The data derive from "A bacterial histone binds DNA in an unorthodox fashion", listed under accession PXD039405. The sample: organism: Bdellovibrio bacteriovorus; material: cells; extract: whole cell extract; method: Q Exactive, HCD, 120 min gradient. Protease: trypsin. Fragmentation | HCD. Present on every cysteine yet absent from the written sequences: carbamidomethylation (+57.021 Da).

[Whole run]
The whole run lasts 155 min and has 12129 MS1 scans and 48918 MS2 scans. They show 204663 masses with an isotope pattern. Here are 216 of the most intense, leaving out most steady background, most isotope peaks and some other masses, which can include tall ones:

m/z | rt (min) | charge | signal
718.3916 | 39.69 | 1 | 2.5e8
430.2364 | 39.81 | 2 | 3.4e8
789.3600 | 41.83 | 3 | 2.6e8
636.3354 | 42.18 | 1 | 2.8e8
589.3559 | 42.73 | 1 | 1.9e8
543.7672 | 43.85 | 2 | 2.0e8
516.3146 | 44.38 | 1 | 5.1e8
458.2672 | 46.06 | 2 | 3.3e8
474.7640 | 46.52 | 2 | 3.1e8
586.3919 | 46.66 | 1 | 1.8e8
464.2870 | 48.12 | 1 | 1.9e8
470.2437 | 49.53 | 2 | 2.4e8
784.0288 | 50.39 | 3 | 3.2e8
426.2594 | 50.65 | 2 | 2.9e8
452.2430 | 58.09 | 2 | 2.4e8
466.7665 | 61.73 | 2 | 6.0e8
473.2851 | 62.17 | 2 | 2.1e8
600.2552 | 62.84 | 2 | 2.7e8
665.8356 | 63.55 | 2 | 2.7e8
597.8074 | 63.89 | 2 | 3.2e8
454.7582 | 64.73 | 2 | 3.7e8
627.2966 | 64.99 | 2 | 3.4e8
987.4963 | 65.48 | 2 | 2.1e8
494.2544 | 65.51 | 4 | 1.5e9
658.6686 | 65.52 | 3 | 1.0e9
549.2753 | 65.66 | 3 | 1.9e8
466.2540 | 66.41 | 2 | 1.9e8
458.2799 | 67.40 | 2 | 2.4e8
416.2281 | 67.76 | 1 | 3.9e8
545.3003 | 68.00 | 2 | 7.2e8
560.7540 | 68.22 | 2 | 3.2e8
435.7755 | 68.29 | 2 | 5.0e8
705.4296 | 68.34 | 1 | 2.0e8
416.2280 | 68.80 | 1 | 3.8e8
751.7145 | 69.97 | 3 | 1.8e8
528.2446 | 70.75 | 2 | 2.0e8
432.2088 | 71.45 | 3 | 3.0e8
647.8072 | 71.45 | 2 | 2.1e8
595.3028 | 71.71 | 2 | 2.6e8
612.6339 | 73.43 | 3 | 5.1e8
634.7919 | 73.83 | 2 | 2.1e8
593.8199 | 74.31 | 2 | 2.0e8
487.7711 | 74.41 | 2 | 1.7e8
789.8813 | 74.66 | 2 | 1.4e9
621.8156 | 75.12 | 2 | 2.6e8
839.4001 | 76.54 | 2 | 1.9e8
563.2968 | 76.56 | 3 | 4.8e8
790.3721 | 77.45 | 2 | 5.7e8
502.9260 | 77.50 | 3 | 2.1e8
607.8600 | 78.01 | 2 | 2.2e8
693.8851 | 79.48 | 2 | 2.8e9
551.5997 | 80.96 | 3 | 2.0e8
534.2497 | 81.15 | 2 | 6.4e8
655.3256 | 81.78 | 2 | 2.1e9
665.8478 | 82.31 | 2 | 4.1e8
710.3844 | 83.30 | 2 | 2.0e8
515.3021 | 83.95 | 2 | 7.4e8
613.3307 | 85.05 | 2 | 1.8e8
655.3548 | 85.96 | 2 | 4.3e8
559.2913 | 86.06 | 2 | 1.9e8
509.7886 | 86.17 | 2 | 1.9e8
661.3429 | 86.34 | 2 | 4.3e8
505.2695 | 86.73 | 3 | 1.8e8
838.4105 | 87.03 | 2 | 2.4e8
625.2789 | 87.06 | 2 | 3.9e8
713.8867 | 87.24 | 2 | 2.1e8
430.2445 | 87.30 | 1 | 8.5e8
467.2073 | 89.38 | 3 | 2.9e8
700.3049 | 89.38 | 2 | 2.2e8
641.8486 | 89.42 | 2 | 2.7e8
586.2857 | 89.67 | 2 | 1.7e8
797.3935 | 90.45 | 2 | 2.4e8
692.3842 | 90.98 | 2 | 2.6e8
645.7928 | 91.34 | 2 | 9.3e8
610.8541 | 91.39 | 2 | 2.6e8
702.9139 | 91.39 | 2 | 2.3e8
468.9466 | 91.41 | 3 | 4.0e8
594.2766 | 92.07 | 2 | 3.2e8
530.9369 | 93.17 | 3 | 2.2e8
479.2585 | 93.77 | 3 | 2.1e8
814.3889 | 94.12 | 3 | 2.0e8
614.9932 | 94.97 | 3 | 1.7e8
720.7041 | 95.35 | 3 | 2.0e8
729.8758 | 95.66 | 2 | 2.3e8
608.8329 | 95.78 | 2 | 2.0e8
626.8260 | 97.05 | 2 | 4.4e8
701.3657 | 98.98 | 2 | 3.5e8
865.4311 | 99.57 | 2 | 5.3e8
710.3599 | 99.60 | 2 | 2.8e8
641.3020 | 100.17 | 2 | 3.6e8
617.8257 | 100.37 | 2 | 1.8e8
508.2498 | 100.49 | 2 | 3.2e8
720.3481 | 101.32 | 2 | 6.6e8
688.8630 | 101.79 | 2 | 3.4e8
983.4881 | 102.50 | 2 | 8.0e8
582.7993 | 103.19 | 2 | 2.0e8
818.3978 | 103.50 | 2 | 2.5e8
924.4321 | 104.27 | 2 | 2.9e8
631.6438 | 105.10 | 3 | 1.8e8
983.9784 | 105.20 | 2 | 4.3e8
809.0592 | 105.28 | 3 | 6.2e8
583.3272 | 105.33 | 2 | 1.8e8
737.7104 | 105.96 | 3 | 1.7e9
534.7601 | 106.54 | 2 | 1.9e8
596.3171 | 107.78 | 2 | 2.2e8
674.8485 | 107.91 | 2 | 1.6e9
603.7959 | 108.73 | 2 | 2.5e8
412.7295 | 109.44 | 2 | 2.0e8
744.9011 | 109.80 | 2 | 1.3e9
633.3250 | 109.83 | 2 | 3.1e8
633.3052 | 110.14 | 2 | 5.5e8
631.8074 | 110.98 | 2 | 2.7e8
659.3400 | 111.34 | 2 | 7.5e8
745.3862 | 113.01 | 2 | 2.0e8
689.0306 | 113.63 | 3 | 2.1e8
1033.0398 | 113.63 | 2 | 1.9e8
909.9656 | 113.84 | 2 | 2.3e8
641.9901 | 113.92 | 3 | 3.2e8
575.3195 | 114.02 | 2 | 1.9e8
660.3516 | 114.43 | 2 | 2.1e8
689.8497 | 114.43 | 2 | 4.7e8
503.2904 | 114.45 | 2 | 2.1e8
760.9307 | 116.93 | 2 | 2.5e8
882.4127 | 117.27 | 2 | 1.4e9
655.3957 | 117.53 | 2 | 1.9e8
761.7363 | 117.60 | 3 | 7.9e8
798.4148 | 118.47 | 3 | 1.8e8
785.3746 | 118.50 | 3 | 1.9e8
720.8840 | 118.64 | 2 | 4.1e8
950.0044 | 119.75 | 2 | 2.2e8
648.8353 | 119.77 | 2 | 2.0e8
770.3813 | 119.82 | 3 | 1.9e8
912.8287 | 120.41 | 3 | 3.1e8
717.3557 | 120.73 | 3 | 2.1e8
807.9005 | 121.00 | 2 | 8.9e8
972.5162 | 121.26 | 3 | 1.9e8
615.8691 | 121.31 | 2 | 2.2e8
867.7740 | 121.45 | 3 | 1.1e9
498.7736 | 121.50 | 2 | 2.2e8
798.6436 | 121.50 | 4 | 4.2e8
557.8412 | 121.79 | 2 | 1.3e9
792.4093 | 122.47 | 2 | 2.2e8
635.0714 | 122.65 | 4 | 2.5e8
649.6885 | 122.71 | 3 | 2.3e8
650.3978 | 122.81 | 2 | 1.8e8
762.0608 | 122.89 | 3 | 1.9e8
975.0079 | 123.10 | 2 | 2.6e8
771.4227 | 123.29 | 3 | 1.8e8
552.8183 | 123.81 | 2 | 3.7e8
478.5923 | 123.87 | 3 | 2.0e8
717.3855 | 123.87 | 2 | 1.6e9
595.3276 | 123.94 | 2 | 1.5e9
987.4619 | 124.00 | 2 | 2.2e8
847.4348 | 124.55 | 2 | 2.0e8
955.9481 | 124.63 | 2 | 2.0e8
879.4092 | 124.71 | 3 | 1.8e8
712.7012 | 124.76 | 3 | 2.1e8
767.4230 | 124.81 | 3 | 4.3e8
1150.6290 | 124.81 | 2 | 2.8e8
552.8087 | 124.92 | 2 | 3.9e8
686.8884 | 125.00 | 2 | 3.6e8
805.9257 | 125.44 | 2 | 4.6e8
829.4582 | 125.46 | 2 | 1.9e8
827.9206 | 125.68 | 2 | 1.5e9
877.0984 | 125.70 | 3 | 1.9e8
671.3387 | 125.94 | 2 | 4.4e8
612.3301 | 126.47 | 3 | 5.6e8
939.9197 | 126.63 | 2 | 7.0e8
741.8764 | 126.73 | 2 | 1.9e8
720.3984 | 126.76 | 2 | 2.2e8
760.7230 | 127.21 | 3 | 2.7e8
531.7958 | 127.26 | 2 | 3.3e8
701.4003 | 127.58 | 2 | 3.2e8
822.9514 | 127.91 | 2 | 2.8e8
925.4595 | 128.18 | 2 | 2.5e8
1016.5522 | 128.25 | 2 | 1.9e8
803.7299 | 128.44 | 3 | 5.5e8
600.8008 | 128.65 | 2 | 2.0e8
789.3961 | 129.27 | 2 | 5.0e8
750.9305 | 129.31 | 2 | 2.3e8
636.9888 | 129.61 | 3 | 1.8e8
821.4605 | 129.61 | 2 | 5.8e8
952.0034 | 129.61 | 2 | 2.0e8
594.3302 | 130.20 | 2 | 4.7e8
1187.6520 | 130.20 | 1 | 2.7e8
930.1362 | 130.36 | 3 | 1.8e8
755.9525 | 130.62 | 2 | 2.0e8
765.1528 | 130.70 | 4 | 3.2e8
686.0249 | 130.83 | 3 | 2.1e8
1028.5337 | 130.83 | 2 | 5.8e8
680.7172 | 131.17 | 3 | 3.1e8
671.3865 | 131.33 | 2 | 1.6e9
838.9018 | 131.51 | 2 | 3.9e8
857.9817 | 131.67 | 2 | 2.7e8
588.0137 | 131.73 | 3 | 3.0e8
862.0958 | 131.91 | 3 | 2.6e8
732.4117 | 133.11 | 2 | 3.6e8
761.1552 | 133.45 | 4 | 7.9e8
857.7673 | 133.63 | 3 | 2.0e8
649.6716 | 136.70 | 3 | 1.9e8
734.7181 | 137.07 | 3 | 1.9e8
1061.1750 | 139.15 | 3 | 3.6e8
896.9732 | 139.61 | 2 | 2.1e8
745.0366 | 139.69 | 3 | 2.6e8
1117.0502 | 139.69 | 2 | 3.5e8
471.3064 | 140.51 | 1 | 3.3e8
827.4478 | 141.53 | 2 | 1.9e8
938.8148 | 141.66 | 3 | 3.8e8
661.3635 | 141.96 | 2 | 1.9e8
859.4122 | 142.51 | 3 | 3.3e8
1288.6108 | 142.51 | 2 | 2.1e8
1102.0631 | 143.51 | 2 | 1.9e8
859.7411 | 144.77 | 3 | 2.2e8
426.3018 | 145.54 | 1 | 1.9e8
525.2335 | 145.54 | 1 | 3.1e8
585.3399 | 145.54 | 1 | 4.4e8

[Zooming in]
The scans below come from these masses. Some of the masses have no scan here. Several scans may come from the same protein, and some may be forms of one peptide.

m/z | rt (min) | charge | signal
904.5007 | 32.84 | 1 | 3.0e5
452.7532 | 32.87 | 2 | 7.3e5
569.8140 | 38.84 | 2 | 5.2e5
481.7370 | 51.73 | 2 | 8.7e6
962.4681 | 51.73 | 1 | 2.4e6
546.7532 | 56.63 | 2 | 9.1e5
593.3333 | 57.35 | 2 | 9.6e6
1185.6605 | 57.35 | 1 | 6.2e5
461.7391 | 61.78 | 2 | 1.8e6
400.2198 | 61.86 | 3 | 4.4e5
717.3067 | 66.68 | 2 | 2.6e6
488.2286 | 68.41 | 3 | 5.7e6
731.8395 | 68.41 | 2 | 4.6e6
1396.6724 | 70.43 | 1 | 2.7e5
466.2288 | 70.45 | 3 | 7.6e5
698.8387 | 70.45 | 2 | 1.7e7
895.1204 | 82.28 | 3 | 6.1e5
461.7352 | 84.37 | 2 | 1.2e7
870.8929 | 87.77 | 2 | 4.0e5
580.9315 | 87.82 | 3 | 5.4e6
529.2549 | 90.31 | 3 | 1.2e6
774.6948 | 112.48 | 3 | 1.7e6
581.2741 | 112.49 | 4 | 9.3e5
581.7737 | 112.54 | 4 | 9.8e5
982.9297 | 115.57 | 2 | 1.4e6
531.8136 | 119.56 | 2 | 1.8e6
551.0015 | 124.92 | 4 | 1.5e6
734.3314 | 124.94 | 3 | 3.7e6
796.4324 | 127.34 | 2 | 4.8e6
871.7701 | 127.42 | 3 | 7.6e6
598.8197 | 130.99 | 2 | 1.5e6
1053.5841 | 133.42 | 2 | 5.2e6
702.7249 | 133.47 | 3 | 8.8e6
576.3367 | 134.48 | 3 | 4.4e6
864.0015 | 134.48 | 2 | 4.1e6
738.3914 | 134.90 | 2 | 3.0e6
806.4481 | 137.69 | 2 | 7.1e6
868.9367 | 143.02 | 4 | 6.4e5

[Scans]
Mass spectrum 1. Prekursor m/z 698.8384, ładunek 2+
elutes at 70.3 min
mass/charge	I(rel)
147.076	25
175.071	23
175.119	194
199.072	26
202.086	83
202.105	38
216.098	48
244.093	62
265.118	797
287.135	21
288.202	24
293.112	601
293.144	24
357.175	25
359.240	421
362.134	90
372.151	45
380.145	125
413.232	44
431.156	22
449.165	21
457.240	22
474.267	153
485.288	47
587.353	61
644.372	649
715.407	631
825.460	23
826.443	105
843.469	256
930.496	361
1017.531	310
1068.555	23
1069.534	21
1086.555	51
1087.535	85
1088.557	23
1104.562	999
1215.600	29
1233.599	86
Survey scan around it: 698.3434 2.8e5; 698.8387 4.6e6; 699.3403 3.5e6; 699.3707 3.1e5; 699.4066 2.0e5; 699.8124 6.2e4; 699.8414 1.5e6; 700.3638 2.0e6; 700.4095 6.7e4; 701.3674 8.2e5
Proposed peptides: {"YESSSQAGLDAIR": "99%"}
Source protein: Pmm protein (pmm, Q6MRQ8)
Annotated peaks: 147.076 = int. SS-CO; 175.071 = int. SS; 175.119 = y1; 216.098 = int. SQ; 265.118 = a2; 287.135 = int. SQA; 288.202 = y2; 293.112 = b2; 357.175 = int. AGLD; 359.240 = y3; 362.134 = b3-H2O; 380.145 = b3; 413.232 = y8-H2O^2+; 449.165 = b4-H2O; 457.240 = y4-NH3; 474.267 = y4; 587.353 = y5; 644.372 = y6; 715.407 = y7; 825.460 = y8-H2O; 826.443 = y8-NH3; 843.469 = y8; 930.496 = y9; 1017.531 = y10; 1086.555 = y11-H2O; 1087.535 = y11-NH3; 1104.562 = y11; 1215.600 = y12-H2O; 1233.599 = y12

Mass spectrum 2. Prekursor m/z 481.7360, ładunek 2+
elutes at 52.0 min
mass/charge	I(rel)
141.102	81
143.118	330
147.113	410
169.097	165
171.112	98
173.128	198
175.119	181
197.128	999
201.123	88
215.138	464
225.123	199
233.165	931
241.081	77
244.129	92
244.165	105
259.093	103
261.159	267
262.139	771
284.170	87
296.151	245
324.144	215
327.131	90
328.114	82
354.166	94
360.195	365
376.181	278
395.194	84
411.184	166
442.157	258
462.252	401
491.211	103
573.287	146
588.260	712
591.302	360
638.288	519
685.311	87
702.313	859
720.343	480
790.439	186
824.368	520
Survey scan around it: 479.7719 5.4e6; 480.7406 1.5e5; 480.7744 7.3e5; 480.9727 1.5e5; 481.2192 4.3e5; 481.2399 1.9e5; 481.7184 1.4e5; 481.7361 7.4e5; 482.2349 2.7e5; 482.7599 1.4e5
Proposed peptides: {"ELEESIDK": "90%"}
Source protein: Uncharacterized protein (Bd2383, Q6MKK5)
Annotated peaks: 147.113 = y1; 215.138 = a2; 225.123 = b2-H2O; 244.129 = y2-H2O; 262.139 = y2; 296.151 = y5^2+; 354.166 = b3-H2O; 462.252 = y4; 573.287 = y5-H2O; 588.260 = b5; 591.302 = y5; 720.343 = y6

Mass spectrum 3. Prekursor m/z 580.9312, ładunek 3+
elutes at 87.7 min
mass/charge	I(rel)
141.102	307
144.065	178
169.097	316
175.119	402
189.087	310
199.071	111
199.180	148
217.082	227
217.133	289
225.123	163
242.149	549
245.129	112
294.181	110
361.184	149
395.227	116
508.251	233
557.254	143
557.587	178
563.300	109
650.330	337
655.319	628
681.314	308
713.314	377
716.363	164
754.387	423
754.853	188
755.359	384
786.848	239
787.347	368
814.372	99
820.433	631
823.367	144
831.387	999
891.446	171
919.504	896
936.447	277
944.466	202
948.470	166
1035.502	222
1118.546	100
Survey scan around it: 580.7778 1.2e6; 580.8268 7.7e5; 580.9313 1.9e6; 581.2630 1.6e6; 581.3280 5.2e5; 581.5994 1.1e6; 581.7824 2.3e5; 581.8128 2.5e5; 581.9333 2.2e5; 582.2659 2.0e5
Proposed peptides: {"APFGGEM[+15.9949]SGHVFFADR": "99%"}
Source protein: Pmm protein (pmm, Q6MRQ8)
Annotated peaks: 141.102 = a2; 169.097 = b2; 175.119 = y1; 361.184 = y3; 508.251 = y4; 557.254 = y15^3+; 557.587 = y15^3+ iso1; 655.319 = y5; 681.314 = y13-CH4SO^2+; 713.314 = y13^2+; 754.387 = y6; 754.853 = y14-CH4SO^2+; 786.848 = y14^2+; 787.347 = y14^2+ iso1; 891.446 = y7; 948.470 = y8; 1035.502 = y9

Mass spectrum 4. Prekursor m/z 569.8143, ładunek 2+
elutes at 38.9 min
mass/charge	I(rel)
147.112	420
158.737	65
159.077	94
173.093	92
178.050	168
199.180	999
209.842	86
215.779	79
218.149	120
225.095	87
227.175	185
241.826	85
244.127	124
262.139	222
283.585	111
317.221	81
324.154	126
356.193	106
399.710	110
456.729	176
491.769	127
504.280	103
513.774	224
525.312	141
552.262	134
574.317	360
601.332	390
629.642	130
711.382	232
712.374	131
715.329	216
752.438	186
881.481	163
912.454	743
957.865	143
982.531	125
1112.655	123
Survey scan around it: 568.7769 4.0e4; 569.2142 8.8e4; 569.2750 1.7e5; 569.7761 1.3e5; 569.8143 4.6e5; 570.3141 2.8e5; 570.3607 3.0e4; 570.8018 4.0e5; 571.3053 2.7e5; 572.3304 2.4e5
Proposed peptides: {"IINSHGGVVDK": "99%"}
Source protein: Adenylate cyclase (cyaA, Q6MNW4)
Annotated peaks: 147.112 = y1; 199.180 = a2; 227.175 = b2; 244.127 = y2-H2O; 262.139 = y2; 356.193 = y7^2+; 399.710 = y8^2+; 456.729 = y9^2+; 574.317 = y6; 711.382 = y7; 912.454 = y9

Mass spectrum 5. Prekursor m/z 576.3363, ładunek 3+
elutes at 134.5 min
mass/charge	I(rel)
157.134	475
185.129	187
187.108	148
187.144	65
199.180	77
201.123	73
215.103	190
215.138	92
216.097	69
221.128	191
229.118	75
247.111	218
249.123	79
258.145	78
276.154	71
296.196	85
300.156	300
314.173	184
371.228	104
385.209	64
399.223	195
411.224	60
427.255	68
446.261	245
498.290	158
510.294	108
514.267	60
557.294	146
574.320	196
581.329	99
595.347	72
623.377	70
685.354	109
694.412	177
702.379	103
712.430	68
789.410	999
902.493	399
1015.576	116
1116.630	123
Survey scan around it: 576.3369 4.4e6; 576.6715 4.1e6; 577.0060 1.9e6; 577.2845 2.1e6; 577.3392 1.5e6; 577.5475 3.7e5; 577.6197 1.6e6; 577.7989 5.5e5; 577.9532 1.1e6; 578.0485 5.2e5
Proposed peptides: {"ALDVVLTLISQQGLEK": "99%"}
Source protein: Aspartate aminotransferase (B9G79_11495, A0A1Z3N9M2)
Annotated peaks: 157.134 = a2; 185.129 = b2; 187.108 = int. DV-CO; 187.144 = int. LT-CO; 201.123 = int. IS; 215.103 = int. DV; 215.138 = int. LT; 216.097 = int. SQ; 229.118 = int. LD; 258.145 = y2-H2O; 276.154 = y2; 300.156 = b3; 314.173 = int. DVV; 371.228 = y3-H2O; 399.223 = b4; 427.255 = int. LDVV; 446.261 = y4; 498.290 = b5; 557.294 = y5-NH3; 574.320 = y5; 685.354 = y6-NH3; 694.412 = b7-H2O; 702.379 = y6; 712.430 = b7; 789.410 = y7; 902.493 = y8; 1015.576 = y9; 1116.630 = y10

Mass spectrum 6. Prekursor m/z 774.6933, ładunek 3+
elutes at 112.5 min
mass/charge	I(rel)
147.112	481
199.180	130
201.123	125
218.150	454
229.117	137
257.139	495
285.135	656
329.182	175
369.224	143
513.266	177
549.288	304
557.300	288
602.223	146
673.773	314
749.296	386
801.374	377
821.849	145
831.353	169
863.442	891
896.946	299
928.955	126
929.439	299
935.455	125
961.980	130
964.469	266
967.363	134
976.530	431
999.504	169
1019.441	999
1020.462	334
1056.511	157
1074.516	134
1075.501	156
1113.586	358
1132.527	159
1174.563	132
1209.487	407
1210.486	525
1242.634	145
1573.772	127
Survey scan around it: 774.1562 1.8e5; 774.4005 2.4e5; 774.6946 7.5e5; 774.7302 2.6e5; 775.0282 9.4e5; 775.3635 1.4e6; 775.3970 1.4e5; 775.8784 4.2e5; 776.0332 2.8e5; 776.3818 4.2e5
Proposed peptides: {"HFDSDFMSLEHISNITTEAK": "99%"}
Source protein: Aspartate aminotransferase (B9G79_11495, A0A1Z3N9M2)
Annotated peaks: 147.112 = y1; 201.123 = y2-NH3; 218.150 = y2; 257.139 = a2; 285.135 = b2; 329.182 = y3-H2O; 549.288 = y5; 557.300 = y10^2+; 602.223 = b5; 673.773 = b11^2+; 749.296 = b6; 821.849 = b14-H2O^2+; 863.442 = y8; 961.980 = y17^2+; 967.363 = b8; 976.530 = y9; 1113.586 = y10; 1209.487 = b10; 1210.486 = b10 iso1; 1242.634 = y11; 1573.772 = y14

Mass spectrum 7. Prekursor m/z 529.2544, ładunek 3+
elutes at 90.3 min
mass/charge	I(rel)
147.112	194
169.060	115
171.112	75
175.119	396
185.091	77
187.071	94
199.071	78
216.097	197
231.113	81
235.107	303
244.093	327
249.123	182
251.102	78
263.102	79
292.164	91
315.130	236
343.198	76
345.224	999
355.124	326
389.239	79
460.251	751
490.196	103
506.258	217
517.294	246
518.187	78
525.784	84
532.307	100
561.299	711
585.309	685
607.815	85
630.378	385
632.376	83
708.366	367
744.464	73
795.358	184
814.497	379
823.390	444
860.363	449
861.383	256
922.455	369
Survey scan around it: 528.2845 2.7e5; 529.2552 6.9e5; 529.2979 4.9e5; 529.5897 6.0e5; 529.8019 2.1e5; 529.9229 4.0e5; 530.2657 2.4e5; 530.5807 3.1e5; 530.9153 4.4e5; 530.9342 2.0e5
Proposed peptides: {"EGADYKVDFTDGIR": "99%"}
Source protein: Pmm protein (pmm, Q6MRQ8)
Annotated peaks: 169.060 = b2-H2O; 171.112 = int. GI; 175.119 = y1; 187.071 = b2; 231.113 = int. FT-H2O; 235.107 = int. DF-CO; 244.093 = int. GAD; 249.123 = int. FT; 263.102 = int. DF; 292.164 = int. YK; 343.198 = int. KVD; 345.224 = y3; 355.124 = b4-H2O; 460.251 = y4; 506.258 = int. DYKV; 518.187 = b5-H2O; 525.784 = y9^2+; 561.299 = y5; 708.366 = y6; 823.390 = y7; 922.455 = y8

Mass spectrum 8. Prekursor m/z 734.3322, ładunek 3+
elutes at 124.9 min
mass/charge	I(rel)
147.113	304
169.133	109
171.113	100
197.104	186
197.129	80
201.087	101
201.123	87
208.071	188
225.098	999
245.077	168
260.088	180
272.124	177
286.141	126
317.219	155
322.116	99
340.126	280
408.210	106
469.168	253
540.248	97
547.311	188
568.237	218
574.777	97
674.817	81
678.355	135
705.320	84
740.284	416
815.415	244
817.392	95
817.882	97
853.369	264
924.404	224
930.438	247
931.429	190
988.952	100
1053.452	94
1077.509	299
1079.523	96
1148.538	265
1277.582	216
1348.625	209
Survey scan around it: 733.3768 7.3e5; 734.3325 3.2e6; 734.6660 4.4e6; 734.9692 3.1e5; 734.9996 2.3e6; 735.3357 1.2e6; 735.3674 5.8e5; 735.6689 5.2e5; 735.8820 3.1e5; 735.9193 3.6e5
Proposed peptides: {"SHDEVGDLAEAFDHMTEGLK": "99%"}
Source protein: Adenylate cyclase (cyaA, Q6MNW4)
Annotated peaks: 147.113 = y1; 171.113 = int. GL; 197.104 = a2; 201.087 = int. AE; 225.098 = b2; 245.077 = int. DE; 272.124 = int. VGD; 286.141 = int. EVG; 317.219 = y3; 322.116 = b3-H2O; 340.126 = b3; 408.210 = y7^2+; 469.168 = b4; 547.311 = y5; 568.237 = b5; 574.777 = y10^2+; 674.817 = y12^2+; 678.355 = y6; 705.320 = y19^3+; 740.284 = b7; 815.415 = y7; 817.392 = y15^2+; 853.369 = b8; 924.404 = b9; 930.438 = y8; 931.429 = y17^2+; 988.952 = y18^2+; 1053.452 = b10; 1077.509 = y9; 1148.538 = y10; 1277.582 = y11; 1348.625 = y12

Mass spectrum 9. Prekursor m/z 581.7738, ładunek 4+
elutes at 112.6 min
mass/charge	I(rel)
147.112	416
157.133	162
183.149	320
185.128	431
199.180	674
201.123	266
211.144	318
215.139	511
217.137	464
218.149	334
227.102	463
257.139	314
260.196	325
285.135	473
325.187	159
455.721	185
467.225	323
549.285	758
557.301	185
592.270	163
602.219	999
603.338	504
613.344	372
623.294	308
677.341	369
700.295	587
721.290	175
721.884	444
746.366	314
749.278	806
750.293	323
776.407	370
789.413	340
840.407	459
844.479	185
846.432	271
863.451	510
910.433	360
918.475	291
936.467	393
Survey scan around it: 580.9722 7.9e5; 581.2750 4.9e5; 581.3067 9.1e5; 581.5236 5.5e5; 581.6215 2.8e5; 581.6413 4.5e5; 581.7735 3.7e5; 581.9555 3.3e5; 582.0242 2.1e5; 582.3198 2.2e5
Proposed peptides: {"HFDSDFMSLEHISNITTEAK picked at isotope +2": "99%"}
Source protein: Aspartate aminotransferase (B9G79_11495, A0A1Z3N9M2)
Annotated peaks: 147.112 = y1; 201.123 = y2-NH3; 218.149 = y2; 257.139 = a2; 285.135 = b2; 467.225 = int. SLEH; 549.285 = y5; 557.301 = y10^2+; 602.219 = b5; 721.290 = a6; 721.884 = y13^2+; 749.278 = b6; 776.407 = y7; 846.432 = y8-NH3; 863.451 = y8

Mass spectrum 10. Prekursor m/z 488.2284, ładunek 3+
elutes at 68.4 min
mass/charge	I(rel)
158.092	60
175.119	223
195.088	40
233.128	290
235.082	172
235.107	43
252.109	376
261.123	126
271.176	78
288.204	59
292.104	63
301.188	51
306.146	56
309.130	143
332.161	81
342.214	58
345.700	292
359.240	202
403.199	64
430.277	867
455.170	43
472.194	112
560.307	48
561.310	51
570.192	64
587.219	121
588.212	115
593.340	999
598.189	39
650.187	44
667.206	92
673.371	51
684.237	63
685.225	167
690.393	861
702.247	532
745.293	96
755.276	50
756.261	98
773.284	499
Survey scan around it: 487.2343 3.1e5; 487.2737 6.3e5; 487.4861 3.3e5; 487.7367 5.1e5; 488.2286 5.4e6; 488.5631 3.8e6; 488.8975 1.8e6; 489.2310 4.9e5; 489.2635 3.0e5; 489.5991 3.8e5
Proposed peptides: {"NHGYDDAPYAALR": "99%"}
Source protein: Pmm protein (pmm, Q6MRQ8)
Annotated peaks: 158.092 = y1-NH3; 175.119 = y1; 195.088 = int. HG; 233.128 = int. PY-CO; 235.082 = b2-NH3; 235.107 = int. YA; 252.109 = b2; 261.123 = int. PY; 271.176 = y2-NH3; 288.204 = y2; 292.104 = b3-NH3; 306.146 = int. YAA; 309.130 = b3; 332.161 = int. APY; 342.214 = y3-NH3; 345.700 = y6^2+; 359.240 = y3; 403.199 = int. APYA; 430.277 = y4; 455.170 = b4-NH3; 472.194 = b4; 570.192 = b5-NH3; 587.219 = b5; 593.340 = y5; 673.371 = y6-NH3; 684.237 = b6-H2O; 685.225 = b6-NH3; 690.393 = y6; 702.247 = b6; 745.293 = a7; 755.276 = b7-H2O; 756.261 = b7-NH3; 773.284 = b7

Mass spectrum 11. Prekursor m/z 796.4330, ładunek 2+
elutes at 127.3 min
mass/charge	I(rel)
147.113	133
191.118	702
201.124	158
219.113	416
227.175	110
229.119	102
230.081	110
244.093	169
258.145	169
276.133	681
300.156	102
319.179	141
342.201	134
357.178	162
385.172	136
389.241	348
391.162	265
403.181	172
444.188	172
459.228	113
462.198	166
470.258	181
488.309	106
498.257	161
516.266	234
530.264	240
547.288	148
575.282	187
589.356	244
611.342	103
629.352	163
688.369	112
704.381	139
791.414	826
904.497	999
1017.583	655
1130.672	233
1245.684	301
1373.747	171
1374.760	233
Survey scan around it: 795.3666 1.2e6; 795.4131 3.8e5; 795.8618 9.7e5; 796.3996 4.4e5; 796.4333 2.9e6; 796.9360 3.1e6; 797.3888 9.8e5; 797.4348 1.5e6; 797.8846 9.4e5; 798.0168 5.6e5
Proposed peptides: {"AFGADLLISDTVIEK": "99%"}
Source protein: Adenylate cyclase (cyaA, Q6MNW4)
Annotated peaks: 147.113 = y1; 191.118 = a2; 201.124 = int. IS; 219.113 = b2; 227.175 = int. LL; 229.119 = int. DL; 244.093 = int. GAD; 258.145 = y2-H2O; 276.133 = b3; 300.156 = int. ADL; 342.201 = int. DLL; 357.178 = int. GADL; 389.241 = y3; 391.162 = int. FGAD; 403.181 = int. SDTV; 444.188 = b5-H2O; 462.198 = b5; 488.309 = y4; 547.288 = a6; 575.282 = b6; 589.356 = y5; 688.369 = b7; 704.381 = y6; 791.414 = y7; 904.497 = y8; 1017.583 = y9; 1130.672 = y10; 1245.684 = y11; 1373.747 = y13; 1374.760 = y13 iso1

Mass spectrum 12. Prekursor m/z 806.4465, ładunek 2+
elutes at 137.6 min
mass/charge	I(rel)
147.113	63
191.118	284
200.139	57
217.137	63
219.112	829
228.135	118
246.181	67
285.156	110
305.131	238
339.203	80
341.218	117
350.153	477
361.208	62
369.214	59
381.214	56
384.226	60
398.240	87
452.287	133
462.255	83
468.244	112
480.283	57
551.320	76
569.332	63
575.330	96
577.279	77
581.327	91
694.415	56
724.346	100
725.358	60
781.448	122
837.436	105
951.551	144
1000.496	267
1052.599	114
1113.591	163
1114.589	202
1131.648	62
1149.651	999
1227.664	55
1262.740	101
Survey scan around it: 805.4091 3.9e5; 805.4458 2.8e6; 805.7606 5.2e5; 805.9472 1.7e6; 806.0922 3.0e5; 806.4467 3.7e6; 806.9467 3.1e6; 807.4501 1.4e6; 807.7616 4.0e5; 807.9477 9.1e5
Proposed peptides: {"AFMLPTGLSLLSFSK": "99%"}
Source protein: Aspartate aminotransferase (B9G79_11495, A0A1Z3N9M2)
Annotated peaks: 147.113 = y1; 191.118 = a2; 219.112 = b2; 350.153 = b3; 369.214 = int. LPTG; 381.214 = y3; 468.244 = y4; 569.332 = int. PTGLSL; 575.330 = y11^2+; 581.327 = y5; 694.415 = y6; 781.448 = y7; 951.551 = y9; 1052.599 = y10; 1131.648 = y11-H2O; 1149.651 = y11; 1262.740 = y12
Further peaks fit a co-eluting peptide: VGLNLIYLFDTDVK, charge 2, m/z 805.45; its peaks: 246.181 = y2; 361.208 = y3; 384.226 = b4; 462.255 = y4; 577.279 = y5; 837.436 = y7; 1000.496 = y8

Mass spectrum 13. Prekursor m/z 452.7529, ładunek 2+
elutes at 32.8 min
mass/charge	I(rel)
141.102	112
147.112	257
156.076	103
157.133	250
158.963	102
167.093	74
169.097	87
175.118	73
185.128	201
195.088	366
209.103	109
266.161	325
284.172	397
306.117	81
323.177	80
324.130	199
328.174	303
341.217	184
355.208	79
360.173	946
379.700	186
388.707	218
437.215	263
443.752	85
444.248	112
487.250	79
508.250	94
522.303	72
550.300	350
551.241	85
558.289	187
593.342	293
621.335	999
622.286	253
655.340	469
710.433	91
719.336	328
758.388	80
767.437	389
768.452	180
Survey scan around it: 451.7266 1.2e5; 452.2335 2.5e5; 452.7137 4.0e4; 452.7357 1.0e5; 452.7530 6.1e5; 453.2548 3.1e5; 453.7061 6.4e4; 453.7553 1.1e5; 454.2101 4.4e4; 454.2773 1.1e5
Proposed peptides: {"HGELLAHK": "99%"}
Source protein: Adenylate cyclase (cyaA, Q6MNW4)
Annotated peaks: 147.112 = y1; 157.133 = int. LA-CO; 167.093 = a2; 185.128 = int. LA; 195.088 = b2; 209.103 = int. AH; 266.161 = y2-H2O; 284.172 = y2; 306.117 = b3-H2O; 324.130 = b3; 355.208 = y3; 379.700 = b7^2+; 437.215 = b4; 443.752 = precursor-H2O^2+; 522.303 = a5; 550.300 = b5; 593.342 = a6; 621.335 = b6; 758.388 = b7; 767.437 = y7

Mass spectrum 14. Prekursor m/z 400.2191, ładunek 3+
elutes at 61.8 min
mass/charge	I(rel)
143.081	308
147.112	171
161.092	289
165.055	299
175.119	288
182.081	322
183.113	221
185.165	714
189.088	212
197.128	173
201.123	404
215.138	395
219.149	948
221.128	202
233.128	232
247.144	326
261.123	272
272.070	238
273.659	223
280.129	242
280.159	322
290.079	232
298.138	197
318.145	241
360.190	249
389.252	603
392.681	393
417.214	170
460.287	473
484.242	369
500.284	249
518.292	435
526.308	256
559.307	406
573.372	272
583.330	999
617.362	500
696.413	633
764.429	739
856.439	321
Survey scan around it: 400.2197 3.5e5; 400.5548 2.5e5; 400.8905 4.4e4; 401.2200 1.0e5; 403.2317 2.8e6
Proposed peptides: {"LVECLGHTLR picked at isotope +1": "99%"}
Source protein: Aspartate aminotransferase (B9G79_11495, A0A1Z3N9M2)
Annotated peaks: 175.119 = y1; 185.165 = a2; 389.252 = y3; 484.242 = y8-H2O^2+; 526.308 = y4; 583.330 = y5; 696.413 = y6; 856.439 = y7

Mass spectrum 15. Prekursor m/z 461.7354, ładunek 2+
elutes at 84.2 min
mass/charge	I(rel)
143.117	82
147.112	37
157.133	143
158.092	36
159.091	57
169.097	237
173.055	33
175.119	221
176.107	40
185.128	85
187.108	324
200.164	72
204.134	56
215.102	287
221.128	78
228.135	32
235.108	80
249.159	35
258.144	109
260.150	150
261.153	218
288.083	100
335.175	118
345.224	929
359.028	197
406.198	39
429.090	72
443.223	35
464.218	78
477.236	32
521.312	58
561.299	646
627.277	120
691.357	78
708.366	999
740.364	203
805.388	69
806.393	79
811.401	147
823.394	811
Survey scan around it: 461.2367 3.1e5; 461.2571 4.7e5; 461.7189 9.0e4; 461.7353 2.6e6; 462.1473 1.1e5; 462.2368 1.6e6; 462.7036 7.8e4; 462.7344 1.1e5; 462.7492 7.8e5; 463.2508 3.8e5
Relative to scan 7, this peptide measures about 663.29 Da lighter. Shared peaks include scan 7's y1, y3, y5, y6 and y7.
Proposed peptides: {"VDFTDGIR": "99%"}
Source protein: Pmm protein (pmm, Q6MRQ8)
Annotated peaks: 158.092 = y1-NH3; 173.055 = int. DG; 175.119 = y1; 187.108 = a2; 215.102 = b2; 345.224 = y3; 443.223 = y4-NH3; 561.299 = y5; 708.366 = y6; 805.388 = y7-H2O; 823.394 = y7

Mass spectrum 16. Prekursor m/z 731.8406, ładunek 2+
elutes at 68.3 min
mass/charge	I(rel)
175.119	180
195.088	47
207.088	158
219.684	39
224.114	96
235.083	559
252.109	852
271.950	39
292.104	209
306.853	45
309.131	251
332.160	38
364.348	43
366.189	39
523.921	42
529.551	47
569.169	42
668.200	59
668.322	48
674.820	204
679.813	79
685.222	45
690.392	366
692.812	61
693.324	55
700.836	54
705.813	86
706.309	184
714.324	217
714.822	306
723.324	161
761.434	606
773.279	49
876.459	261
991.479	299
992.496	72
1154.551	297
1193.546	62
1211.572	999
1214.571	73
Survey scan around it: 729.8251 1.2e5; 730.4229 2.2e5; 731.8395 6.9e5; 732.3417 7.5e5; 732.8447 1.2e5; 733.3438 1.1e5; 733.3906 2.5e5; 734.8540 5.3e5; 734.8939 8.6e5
Same neutral mass as scan 10, in a different charge state and at about the same time. The peaks in common include scan 10's b2, b3, b7, y1 and y6.
Proposed peptides: {"NHGYDDAPYAALR": "99%"}
Source protein: Pmm protein (pmm, Q6MRQ8)
Annotated peaks: 175.119 = y1; 195.088 = int. HG; 224.114 = a2; 235.083 = b2-NH3; 252.109 = b2; 292.104 = b3-NH3; 309.131 = b3; 332.160 = int. APY; 674.820 = y12^2+; 685.222 = b6-NH3; 690.392 = y6; 723.324 = precursor-NH3^2+; 761.434 = y7; 773.279 = b7; 876.459 = y8; 991.479 = y9; 1154.551 = y10; 1193.546 = y11-H2O; 1211.572 = y11

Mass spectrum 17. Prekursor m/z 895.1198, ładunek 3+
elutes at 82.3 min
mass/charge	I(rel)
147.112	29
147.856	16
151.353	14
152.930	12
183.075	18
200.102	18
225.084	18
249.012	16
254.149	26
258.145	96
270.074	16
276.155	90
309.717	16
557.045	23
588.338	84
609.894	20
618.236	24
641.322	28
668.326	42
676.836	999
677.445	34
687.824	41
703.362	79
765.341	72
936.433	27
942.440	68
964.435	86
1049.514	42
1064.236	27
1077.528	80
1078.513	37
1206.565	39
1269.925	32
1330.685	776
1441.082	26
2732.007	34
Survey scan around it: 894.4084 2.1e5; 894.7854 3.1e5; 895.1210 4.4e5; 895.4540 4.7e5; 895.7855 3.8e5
Proposed peptides: none found

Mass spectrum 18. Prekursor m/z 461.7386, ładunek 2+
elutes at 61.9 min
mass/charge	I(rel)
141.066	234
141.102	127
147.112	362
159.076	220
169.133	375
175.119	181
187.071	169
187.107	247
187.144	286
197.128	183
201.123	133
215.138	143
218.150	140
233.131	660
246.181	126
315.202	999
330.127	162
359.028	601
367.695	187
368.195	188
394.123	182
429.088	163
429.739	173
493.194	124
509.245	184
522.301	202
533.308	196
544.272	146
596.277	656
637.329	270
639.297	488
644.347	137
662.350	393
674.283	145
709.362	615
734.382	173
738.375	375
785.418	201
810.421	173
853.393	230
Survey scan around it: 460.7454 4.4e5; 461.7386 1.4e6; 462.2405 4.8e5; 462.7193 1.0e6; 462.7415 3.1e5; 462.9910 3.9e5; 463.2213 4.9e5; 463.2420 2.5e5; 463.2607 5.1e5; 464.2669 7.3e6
Proposed peptides: {"M[+15.9949]IEAFPAK": "99%"}
Source protein: Pmm protein (pmm, Q6MRQ8)
Annotated peaks: 147.112 = y1; 197.128 = b2-CH4SO; 201.123 = y2-NH3; 218.150 = y2; 233.131 = a2; 315.202 = y3; 429.739 = precursor-CH4SO^2+; 533.308 = y5; 544.272 = b5-CH4SO; 662.350 = y6

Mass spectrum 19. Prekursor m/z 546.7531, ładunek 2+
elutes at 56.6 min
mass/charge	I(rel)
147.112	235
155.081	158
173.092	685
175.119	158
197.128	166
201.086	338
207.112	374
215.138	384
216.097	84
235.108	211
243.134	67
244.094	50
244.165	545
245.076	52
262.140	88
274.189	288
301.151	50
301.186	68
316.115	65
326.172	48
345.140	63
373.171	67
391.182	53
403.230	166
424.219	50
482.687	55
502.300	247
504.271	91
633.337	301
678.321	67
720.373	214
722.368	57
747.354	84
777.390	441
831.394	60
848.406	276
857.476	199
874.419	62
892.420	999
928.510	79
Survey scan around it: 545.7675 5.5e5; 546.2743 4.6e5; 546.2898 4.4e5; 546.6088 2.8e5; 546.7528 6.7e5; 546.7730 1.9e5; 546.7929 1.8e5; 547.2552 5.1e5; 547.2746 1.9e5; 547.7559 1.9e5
Proposed peptides: {"AEDGSMVEVR": "99%"}
Source protein: Adenylate cyclase (cyaA, Q6MNW4)
Annotated peaks: 173.092 = a2; 175.119 = y1; 201.086 = b2; 245.076 = int. ED; 274.189 = y2; 316.115 = b3; 403.230 = y3; 502.300 = y4; 633.337 = y5; 720.373 = y6; 777.390 = y7; 874.419 = y8-H2O; 892.420 = y8

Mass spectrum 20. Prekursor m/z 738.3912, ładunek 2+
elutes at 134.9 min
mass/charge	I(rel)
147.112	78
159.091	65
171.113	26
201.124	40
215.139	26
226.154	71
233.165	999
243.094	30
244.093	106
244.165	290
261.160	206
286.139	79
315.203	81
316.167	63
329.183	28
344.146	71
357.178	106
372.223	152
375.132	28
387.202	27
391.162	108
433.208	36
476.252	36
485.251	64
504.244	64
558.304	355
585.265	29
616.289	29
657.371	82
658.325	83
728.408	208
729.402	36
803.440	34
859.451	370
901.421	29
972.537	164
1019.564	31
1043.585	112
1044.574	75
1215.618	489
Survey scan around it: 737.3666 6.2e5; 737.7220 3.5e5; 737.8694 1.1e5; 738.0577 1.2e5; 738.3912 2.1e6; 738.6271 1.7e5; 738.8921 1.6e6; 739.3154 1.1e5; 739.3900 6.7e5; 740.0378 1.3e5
Proposed peptides: {"FIGDAIMAVWGAPK": "99%"}
Source protein: Adenylate cyclase (cyaA, Q6MNW4)
Annotated peaks: 147.112 = y1; 159.091 = W immonium; 171.113 = int. IG; 226.154 = y2-H2O; 233.165 = a2; 244.093 = int. GDA; 244.165 = y2; 261.160 = b2; 286.139 = int. IGD; 315.203 = y3; 316.167 = int. AIM; 357.178 = int. IGDA; 372.223 = y4; 387.202 = int. AIMA; 433.208 = b4; 476.252 = a5; 504.244 = b5; 558.304 = y5; 657.371 = y6; 728.408 = y7; 859.451 = y8; 972.537 = y9; 1215.618 = y12

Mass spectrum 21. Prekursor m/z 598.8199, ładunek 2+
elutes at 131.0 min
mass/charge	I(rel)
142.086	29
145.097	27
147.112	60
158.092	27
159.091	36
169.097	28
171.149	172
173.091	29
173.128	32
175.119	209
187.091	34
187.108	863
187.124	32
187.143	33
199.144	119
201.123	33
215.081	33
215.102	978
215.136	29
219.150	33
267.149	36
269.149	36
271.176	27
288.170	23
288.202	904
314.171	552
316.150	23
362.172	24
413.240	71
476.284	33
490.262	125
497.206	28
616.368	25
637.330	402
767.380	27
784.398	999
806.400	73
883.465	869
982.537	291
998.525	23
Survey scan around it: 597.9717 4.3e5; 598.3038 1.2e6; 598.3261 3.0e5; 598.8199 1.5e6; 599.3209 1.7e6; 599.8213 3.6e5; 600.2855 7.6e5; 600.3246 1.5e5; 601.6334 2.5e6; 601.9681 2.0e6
Proposed peptides: {"DVVVFFSDIR": "99%"}
Source protein: Adenylate cyclase (cyaA, Q6MNW4)
Annotated peaks: 158.092 = y1-NH3; 171.149 = int. VV-CO; 175.119 = y1; 187.108 = a2; 199.144 = int. VV; 215.102 = b2; 271.176 = y2-NH3; 288.202 = y2; 314.171 = b3; 316.150 = int. SDI; 413.240 = b4; 490.262 = y4; 497.206 = int. FFSD; 637.330 = y5; 784.398 = y6; 883.465 = y7; 982.537 = y8

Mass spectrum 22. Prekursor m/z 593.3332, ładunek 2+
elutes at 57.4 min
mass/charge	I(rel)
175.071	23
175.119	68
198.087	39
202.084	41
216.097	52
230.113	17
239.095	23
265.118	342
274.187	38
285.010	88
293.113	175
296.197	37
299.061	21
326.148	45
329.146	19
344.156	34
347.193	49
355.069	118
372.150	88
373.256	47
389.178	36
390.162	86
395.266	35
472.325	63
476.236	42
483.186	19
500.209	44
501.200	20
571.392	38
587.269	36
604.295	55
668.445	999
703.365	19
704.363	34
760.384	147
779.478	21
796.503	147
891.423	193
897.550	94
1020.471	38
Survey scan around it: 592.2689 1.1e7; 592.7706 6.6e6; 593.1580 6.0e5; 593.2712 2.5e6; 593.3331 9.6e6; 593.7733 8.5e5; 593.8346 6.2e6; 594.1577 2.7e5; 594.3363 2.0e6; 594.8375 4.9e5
Proposed peptides: {"SSNTQPVVVVR": "99%"}
Source protein: Pmm protein (pmm, Q6MRQ8)
Annotated peaks: 175.071 = b2; 175.119 = y1; 198.087 = int. NT-H2O; 202.084 = int. SN; 216.097 = int. NT; 230.113 = int. TQ; 274.187 = y2; 296.197 = int. PVV; 326.148 = int. NTQ-H2O; 344.156 = int. NTQ; 372.150 = b4-H2O; 373.256 = y3; 390.162 = b4; 395.266 = int. PVVV; 472.325 = y4; 500.209 = b5-H2O; 571.392 = y5; 668.445 = y6; 779.478 = y7-NH3; 796.503 = y7; 897.550 = y8
Further peaks fit a co-eluting peptide: YEMGVQEAEK, charge 2, m/z 592.27; its peaks: 293.113 = b2; 347.193 = y3; 476.236 = y4; 604.295 = y5; 703.365 = y6; 760.384 = y7; 891.423 = y8; 1020.471 = y9

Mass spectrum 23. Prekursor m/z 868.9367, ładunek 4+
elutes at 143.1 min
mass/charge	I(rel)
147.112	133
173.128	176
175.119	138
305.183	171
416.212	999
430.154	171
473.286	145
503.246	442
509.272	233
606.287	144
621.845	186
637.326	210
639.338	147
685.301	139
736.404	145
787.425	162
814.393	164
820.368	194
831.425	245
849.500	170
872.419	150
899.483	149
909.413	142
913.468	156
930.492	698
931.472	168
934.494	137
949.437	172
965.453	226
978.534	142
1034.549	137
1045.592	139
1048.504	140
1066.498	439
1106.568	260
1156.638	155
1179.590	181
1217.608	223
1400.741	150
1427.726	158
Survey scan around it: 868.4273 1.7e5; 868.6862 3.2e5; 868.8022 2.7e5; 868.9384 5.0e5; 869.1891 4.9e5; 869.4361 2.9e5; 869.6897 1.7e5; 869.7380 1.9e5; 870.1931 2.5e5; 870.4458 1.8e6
Proposed peptides: {"TVFQTEQDVYLLTSTGSGGMEALLVNTLSPGDK picked at isotope +1": "45%", "TVFQTQEDVYLLTSTGSGGMEALLVNTLSPGDK picked at isotope +1": "40%"}
Annotated peaks for the leading candidate: 147.112 = y1; 173.128 = a2; 416.212 = y4; 503.246 = y5; 814.393 = y8-NH3; 831.425 = y8; 913.468 = y9-NH3; 930.492 = y9; 949.437 = b8; 1048.504 = b9; 1156.638 = y11

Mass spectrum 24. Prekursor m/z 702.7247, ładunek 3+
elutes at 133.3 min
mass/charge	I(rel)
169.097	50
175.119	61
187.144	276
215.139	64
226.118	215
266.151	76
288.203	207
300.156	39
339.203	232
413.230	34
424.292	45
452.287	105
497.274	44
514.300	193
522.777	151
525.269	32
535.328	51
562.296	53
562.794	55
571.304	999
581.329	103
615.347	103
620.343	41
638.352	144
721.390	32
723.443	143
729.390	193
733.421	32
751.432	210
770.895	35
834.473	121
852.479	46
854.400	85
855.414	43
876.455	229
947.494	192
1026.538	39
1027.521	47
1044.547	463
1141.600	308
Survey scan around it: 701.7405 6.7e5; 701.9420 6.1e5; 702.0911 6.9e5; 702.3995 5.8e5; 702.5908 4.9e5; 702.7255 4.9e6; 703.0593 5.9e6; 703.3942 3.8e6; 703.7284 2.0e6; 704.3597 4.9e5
Proposed peptides: {"TIPQLLEGLPPAFNTPEIR": "99%"}
Source protein: Pmm protein (pmm, Q6MRQ8)
Annotated peaks: 169.097 = int. PA; 175.119 = y1; 187.144 = a2; 215.139 = b2; 226.118 = int. PQ; 266.151 = int. PPA; 288.203 = y2; 300.156 = int. LEG; 339.203 = int. IPQ; 452.287 = int. IPQL; 497.274 = y4-NH3; 514.300 = y4; 522.777 = y9^2+; 535.328 = b5-H2O; 562.296 = y10-H2O^2+; 562.794 = y10-NH3^2+; 571.304 = y10^2+; 581.329 = int. PQLLE; 615.347 = y5; 638.352 = int. PQLLEG; 729.390 = y6; 834.473 = b8-H2O; 852.479 = b8; 876.455 = y7; 947.494 = y8; 1026.538 = y9-H2O; 1027.521 = y9-NH3; 1044.547 = y9; 1141.600 = y10

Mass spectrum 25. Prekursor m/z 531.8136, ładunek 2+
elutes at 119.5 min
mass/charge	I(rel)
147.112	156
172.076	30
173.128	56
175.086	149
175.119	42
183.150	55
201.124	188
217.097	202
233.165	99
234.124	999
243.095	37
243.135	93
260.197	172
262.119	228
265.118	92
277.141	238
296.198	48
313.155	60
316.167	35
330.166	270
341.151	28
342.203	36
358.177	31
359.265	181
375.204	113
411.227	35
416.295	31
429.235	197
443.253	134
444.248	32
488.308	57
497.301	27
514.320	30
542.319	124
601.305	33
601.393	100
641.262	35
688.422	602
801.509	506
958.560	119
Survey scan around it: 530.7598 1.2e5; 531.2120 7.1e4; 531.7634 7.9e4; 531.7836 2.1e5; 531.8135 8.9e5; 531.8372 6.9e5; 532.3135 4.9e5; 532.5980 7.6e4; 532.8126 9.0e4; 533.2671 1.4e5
Proposed peptides: {"NFISLEVLK": "99%"}
Source protein: Adenylate cyclase (cyaA, Q6MNW4)
Annotated peaks: 147.112 = y1; 173.128 = int. IS-CO; 201.124 = int. IS; 234.124 = a2; 243.135 = int. LE; 260.197 = y2; 262.119 = b2; 330.166 = int. SLE; 342.203 = int. LEV; 358.177 = b3-NH3; 359.265 = y3; 375.204 = b3; 429.235 = int. SLEV; 443.253 = int. ISLE; 488.308 = y4; 601.393 = y5; 688.422 = y6; 801.509 = y7

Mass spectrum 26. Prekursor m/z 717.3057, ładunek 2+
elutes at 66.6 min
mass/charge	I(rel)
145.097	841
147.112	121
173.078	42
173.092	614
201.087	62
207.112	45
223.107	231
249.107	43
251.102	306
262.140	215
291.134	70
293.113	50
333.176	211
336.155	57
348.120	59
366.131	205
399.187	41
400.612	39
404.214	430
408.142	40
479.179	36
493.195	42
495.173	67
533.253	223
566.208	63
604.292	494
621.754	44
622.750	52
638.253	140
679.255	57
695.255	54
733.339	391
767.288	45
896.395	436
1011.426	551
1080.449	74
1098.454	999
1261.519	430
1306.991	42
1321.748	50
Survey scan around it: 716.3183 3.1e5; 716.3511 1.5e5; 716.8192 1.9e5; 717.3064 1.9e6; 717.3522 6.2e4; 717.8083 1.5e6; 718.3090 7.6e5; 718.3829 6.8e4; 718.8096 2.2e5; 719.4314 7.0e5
Proposed peptides: {"TAYSDYEAEAADK": "99%"}
Source protein: Adenylate cyclase (cyaA, Q6MNW4)
Annotated peaks: 145.097 = a2; 147.112 = y1; 173.092 = b2; 201.087 = int. EA; 223.107 = int. YS-CO; 251.102 = int. YS; 262.140 = y2; 293.113 = int. YE; 333.176 = y3; 336.155 = b3; 348.120 = int. YSD-H2O; 366.131 = int. YSD; 404.214 = y4; 408.142 = int. DYE; 479.179 = int. DYEA; 493.195 = int. YEAE; 495.173 = int. SDYE; 533.253 = y5; 604.292 = y6; 622.750 = y11-NH3^2+; 733.339 = y7; 896.395 = y8; 1011.426 = y9; 1080.449 = y10-H2O; 1098.454 = y10; 1261.519 = y11

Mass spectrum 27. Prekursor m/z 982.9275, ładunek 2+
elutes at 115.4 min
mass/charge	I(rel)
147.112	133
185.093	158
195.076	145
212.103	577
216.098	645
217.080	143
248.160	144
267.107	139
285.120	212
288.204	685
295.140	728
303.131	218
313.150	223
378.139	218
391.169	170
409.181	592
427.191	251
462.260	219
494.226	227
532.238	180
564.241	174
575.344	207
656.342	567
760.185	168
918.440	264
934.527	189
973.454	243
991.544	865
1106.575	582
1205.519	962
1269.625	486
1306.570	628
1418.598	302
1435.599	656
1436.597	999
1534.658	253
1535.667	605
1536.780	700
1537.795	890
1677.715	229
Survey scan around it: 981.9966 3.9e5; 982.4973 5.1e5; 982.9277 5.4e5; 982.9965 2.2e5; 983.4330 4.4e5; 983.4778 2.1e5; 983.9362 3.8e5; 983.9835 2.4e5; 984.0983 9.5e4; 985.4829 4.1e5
Proposed peptides: {"GASSQVETGDDFDFNFTK": "99%"}
Source protein: Adenylate cyclase (cyaA, Q6MNW4)
Annotated peaks: 147.112 = y1; 216.098 = b3; 248.160 = y2; 285.120 = b4-H2O; 303.131 = b4; 656.342 = y5; 918.440 = y7; 1205.519 = y10; 1306.570 = y11; 1418.598 = y12-NH3; 1435.599 = y12; 1436.597 = y12 iso1; 1534.658 = y13

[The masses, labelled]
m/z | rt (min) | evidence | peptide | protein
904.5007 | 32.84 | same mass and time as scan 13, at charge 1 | HGELLAHK | cyaA
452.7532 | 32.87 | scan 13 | HGELLAHK | cyaA
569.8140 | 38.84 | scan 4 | IINSHGGVVDK | cyaA
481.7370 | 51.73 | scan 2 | ELEESIDK | Uncharacterized protein (Q6MKK5)
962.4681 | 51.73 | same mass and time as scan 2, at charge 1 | ELEESIDK | Uncharacterized protein (Q6MKK5)
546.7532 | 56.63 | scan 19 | AEDGSMVEVR | cyaA
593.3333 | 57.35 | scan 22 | SSNTQPVVVVR | pmm
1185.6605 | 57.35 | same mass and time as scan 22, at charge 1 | SSNTQPVVVVR | pmm
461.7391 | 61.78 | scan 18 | M[+15.9949]IEAFPAK | pmm
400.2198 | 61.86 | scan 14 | LVECLGHTLR picked at isotope +1 | Aspartate aminotransferase (A0A1Z3N9M2)
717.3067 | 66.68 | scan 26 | TAYSDYEAEAADK | cyaA
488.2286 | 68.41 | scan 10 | NHGYDDAPYAALR | pmm
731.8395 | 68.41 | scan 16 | NHGYDDAPYAALR | pmm
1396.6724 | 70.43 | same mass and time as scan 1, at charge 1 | YESSSQAGLDAIR | pmm
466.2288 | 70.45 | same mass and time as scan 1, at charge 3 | YESSSQAGLDAIR | pmm
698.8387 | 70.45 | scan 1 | YESSSQAGLDAIR | pmm
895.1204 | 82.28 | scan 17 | unassigned | -
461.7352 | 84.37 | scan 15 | VDFTDGIR | pmm
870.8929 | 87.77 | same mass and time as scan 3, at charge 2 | APFGGEM[+15.9949]SGHVFFADR | pmm
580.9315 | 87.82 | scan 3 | APFGGEM[+15.9949]SGHVFFADR | pmm
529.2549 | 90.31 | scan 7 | EGADYKVDFTDGIR | pmm
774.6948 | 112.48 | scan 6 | HFDSDFMSLEHISNITTEAK | Aspartate aminotransferase (A0A1Z3N9M2)
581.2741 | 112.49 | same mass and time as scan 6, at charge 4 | HFDSDFMSLEHISNITTEAK | Aspartate aminotransferase (A0A1Z3N9M2)
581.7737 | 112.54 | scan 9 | HFDSDFMSLEHISNITTEAK picked at isotope +2 | Aspartate aminotransferase (A0A1Z3N9M2)
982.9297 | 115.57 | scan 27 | GASSQVETGDDFDFNFTK | cyaA
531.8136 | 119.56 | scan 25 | NFISLEVLK | cyaA
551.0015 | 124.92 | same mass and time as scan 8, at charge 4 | SHDEVGDLAEAFDHMTEGLK | cyaA
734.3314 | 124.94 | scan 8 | SHDEVGDLAEAFDHMTEGLK | cyaA
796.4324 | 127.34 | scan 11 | AFGADLLISDTVIEK | cyaA
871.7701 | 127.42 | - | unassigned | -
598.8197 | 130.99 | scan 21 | DVVVFFSDIR | cyaA
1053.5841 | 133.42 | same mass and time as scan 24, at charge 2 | TIPQLLEGLPPAFNTPEIR | pmm
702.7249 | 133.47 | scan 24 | TIPQLLEGLPPAFNTPEIR | pmm
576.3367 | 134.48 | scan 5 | ALDVVLTLISQQGLEK | Aspartate aminotransferase (A0A1Z3N9M2)
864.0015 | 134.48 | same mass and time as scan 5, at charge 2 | ALDVVLTLISQQGLEK | Aspartate aminotransferase (A0A1Z3N9M2)
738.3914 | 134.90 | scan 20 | FIGDAIMAVWGAPK | cyaA
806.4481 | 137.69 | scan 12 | AFMLPTGLSLLSFSK | Aspartate aminotransferase (A0A1Z3N9M2)
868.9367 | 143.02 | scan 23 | TVFQTEQDVYLLTSTGSGGMEALLVNTLSPGDK picked at isotope +1 (only a guess) | -

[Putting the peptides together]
- Scans 1, 3, 7, 10, 15, 16, 18, 22 and 24: 8 peptides of Pmm protein (pmm, Q6MRQ8). These scans cover residues 316-344, 355-373, 388-409 and 421-444 of its 455 residues.
- Scans 4, 8, 11, 13, 19, 20, 21, 25, 26 and 27: 10 peptides of Adenylate cyclase (cyaA, Q6MNW4). These scans cover residues 76-93, 96-104, 210-217, 342-361, 395-404, 432-456, 534-548 and 580-602 of its 609 residues.
- Scans 5, 6, 9, 12 and 14: 4 peptides of Aspartate aminotransferase (B9G79_11495, A0A1Z3N9M2). These scans cover residues 194-208, 249-264 and 350-379 of its 386 residues.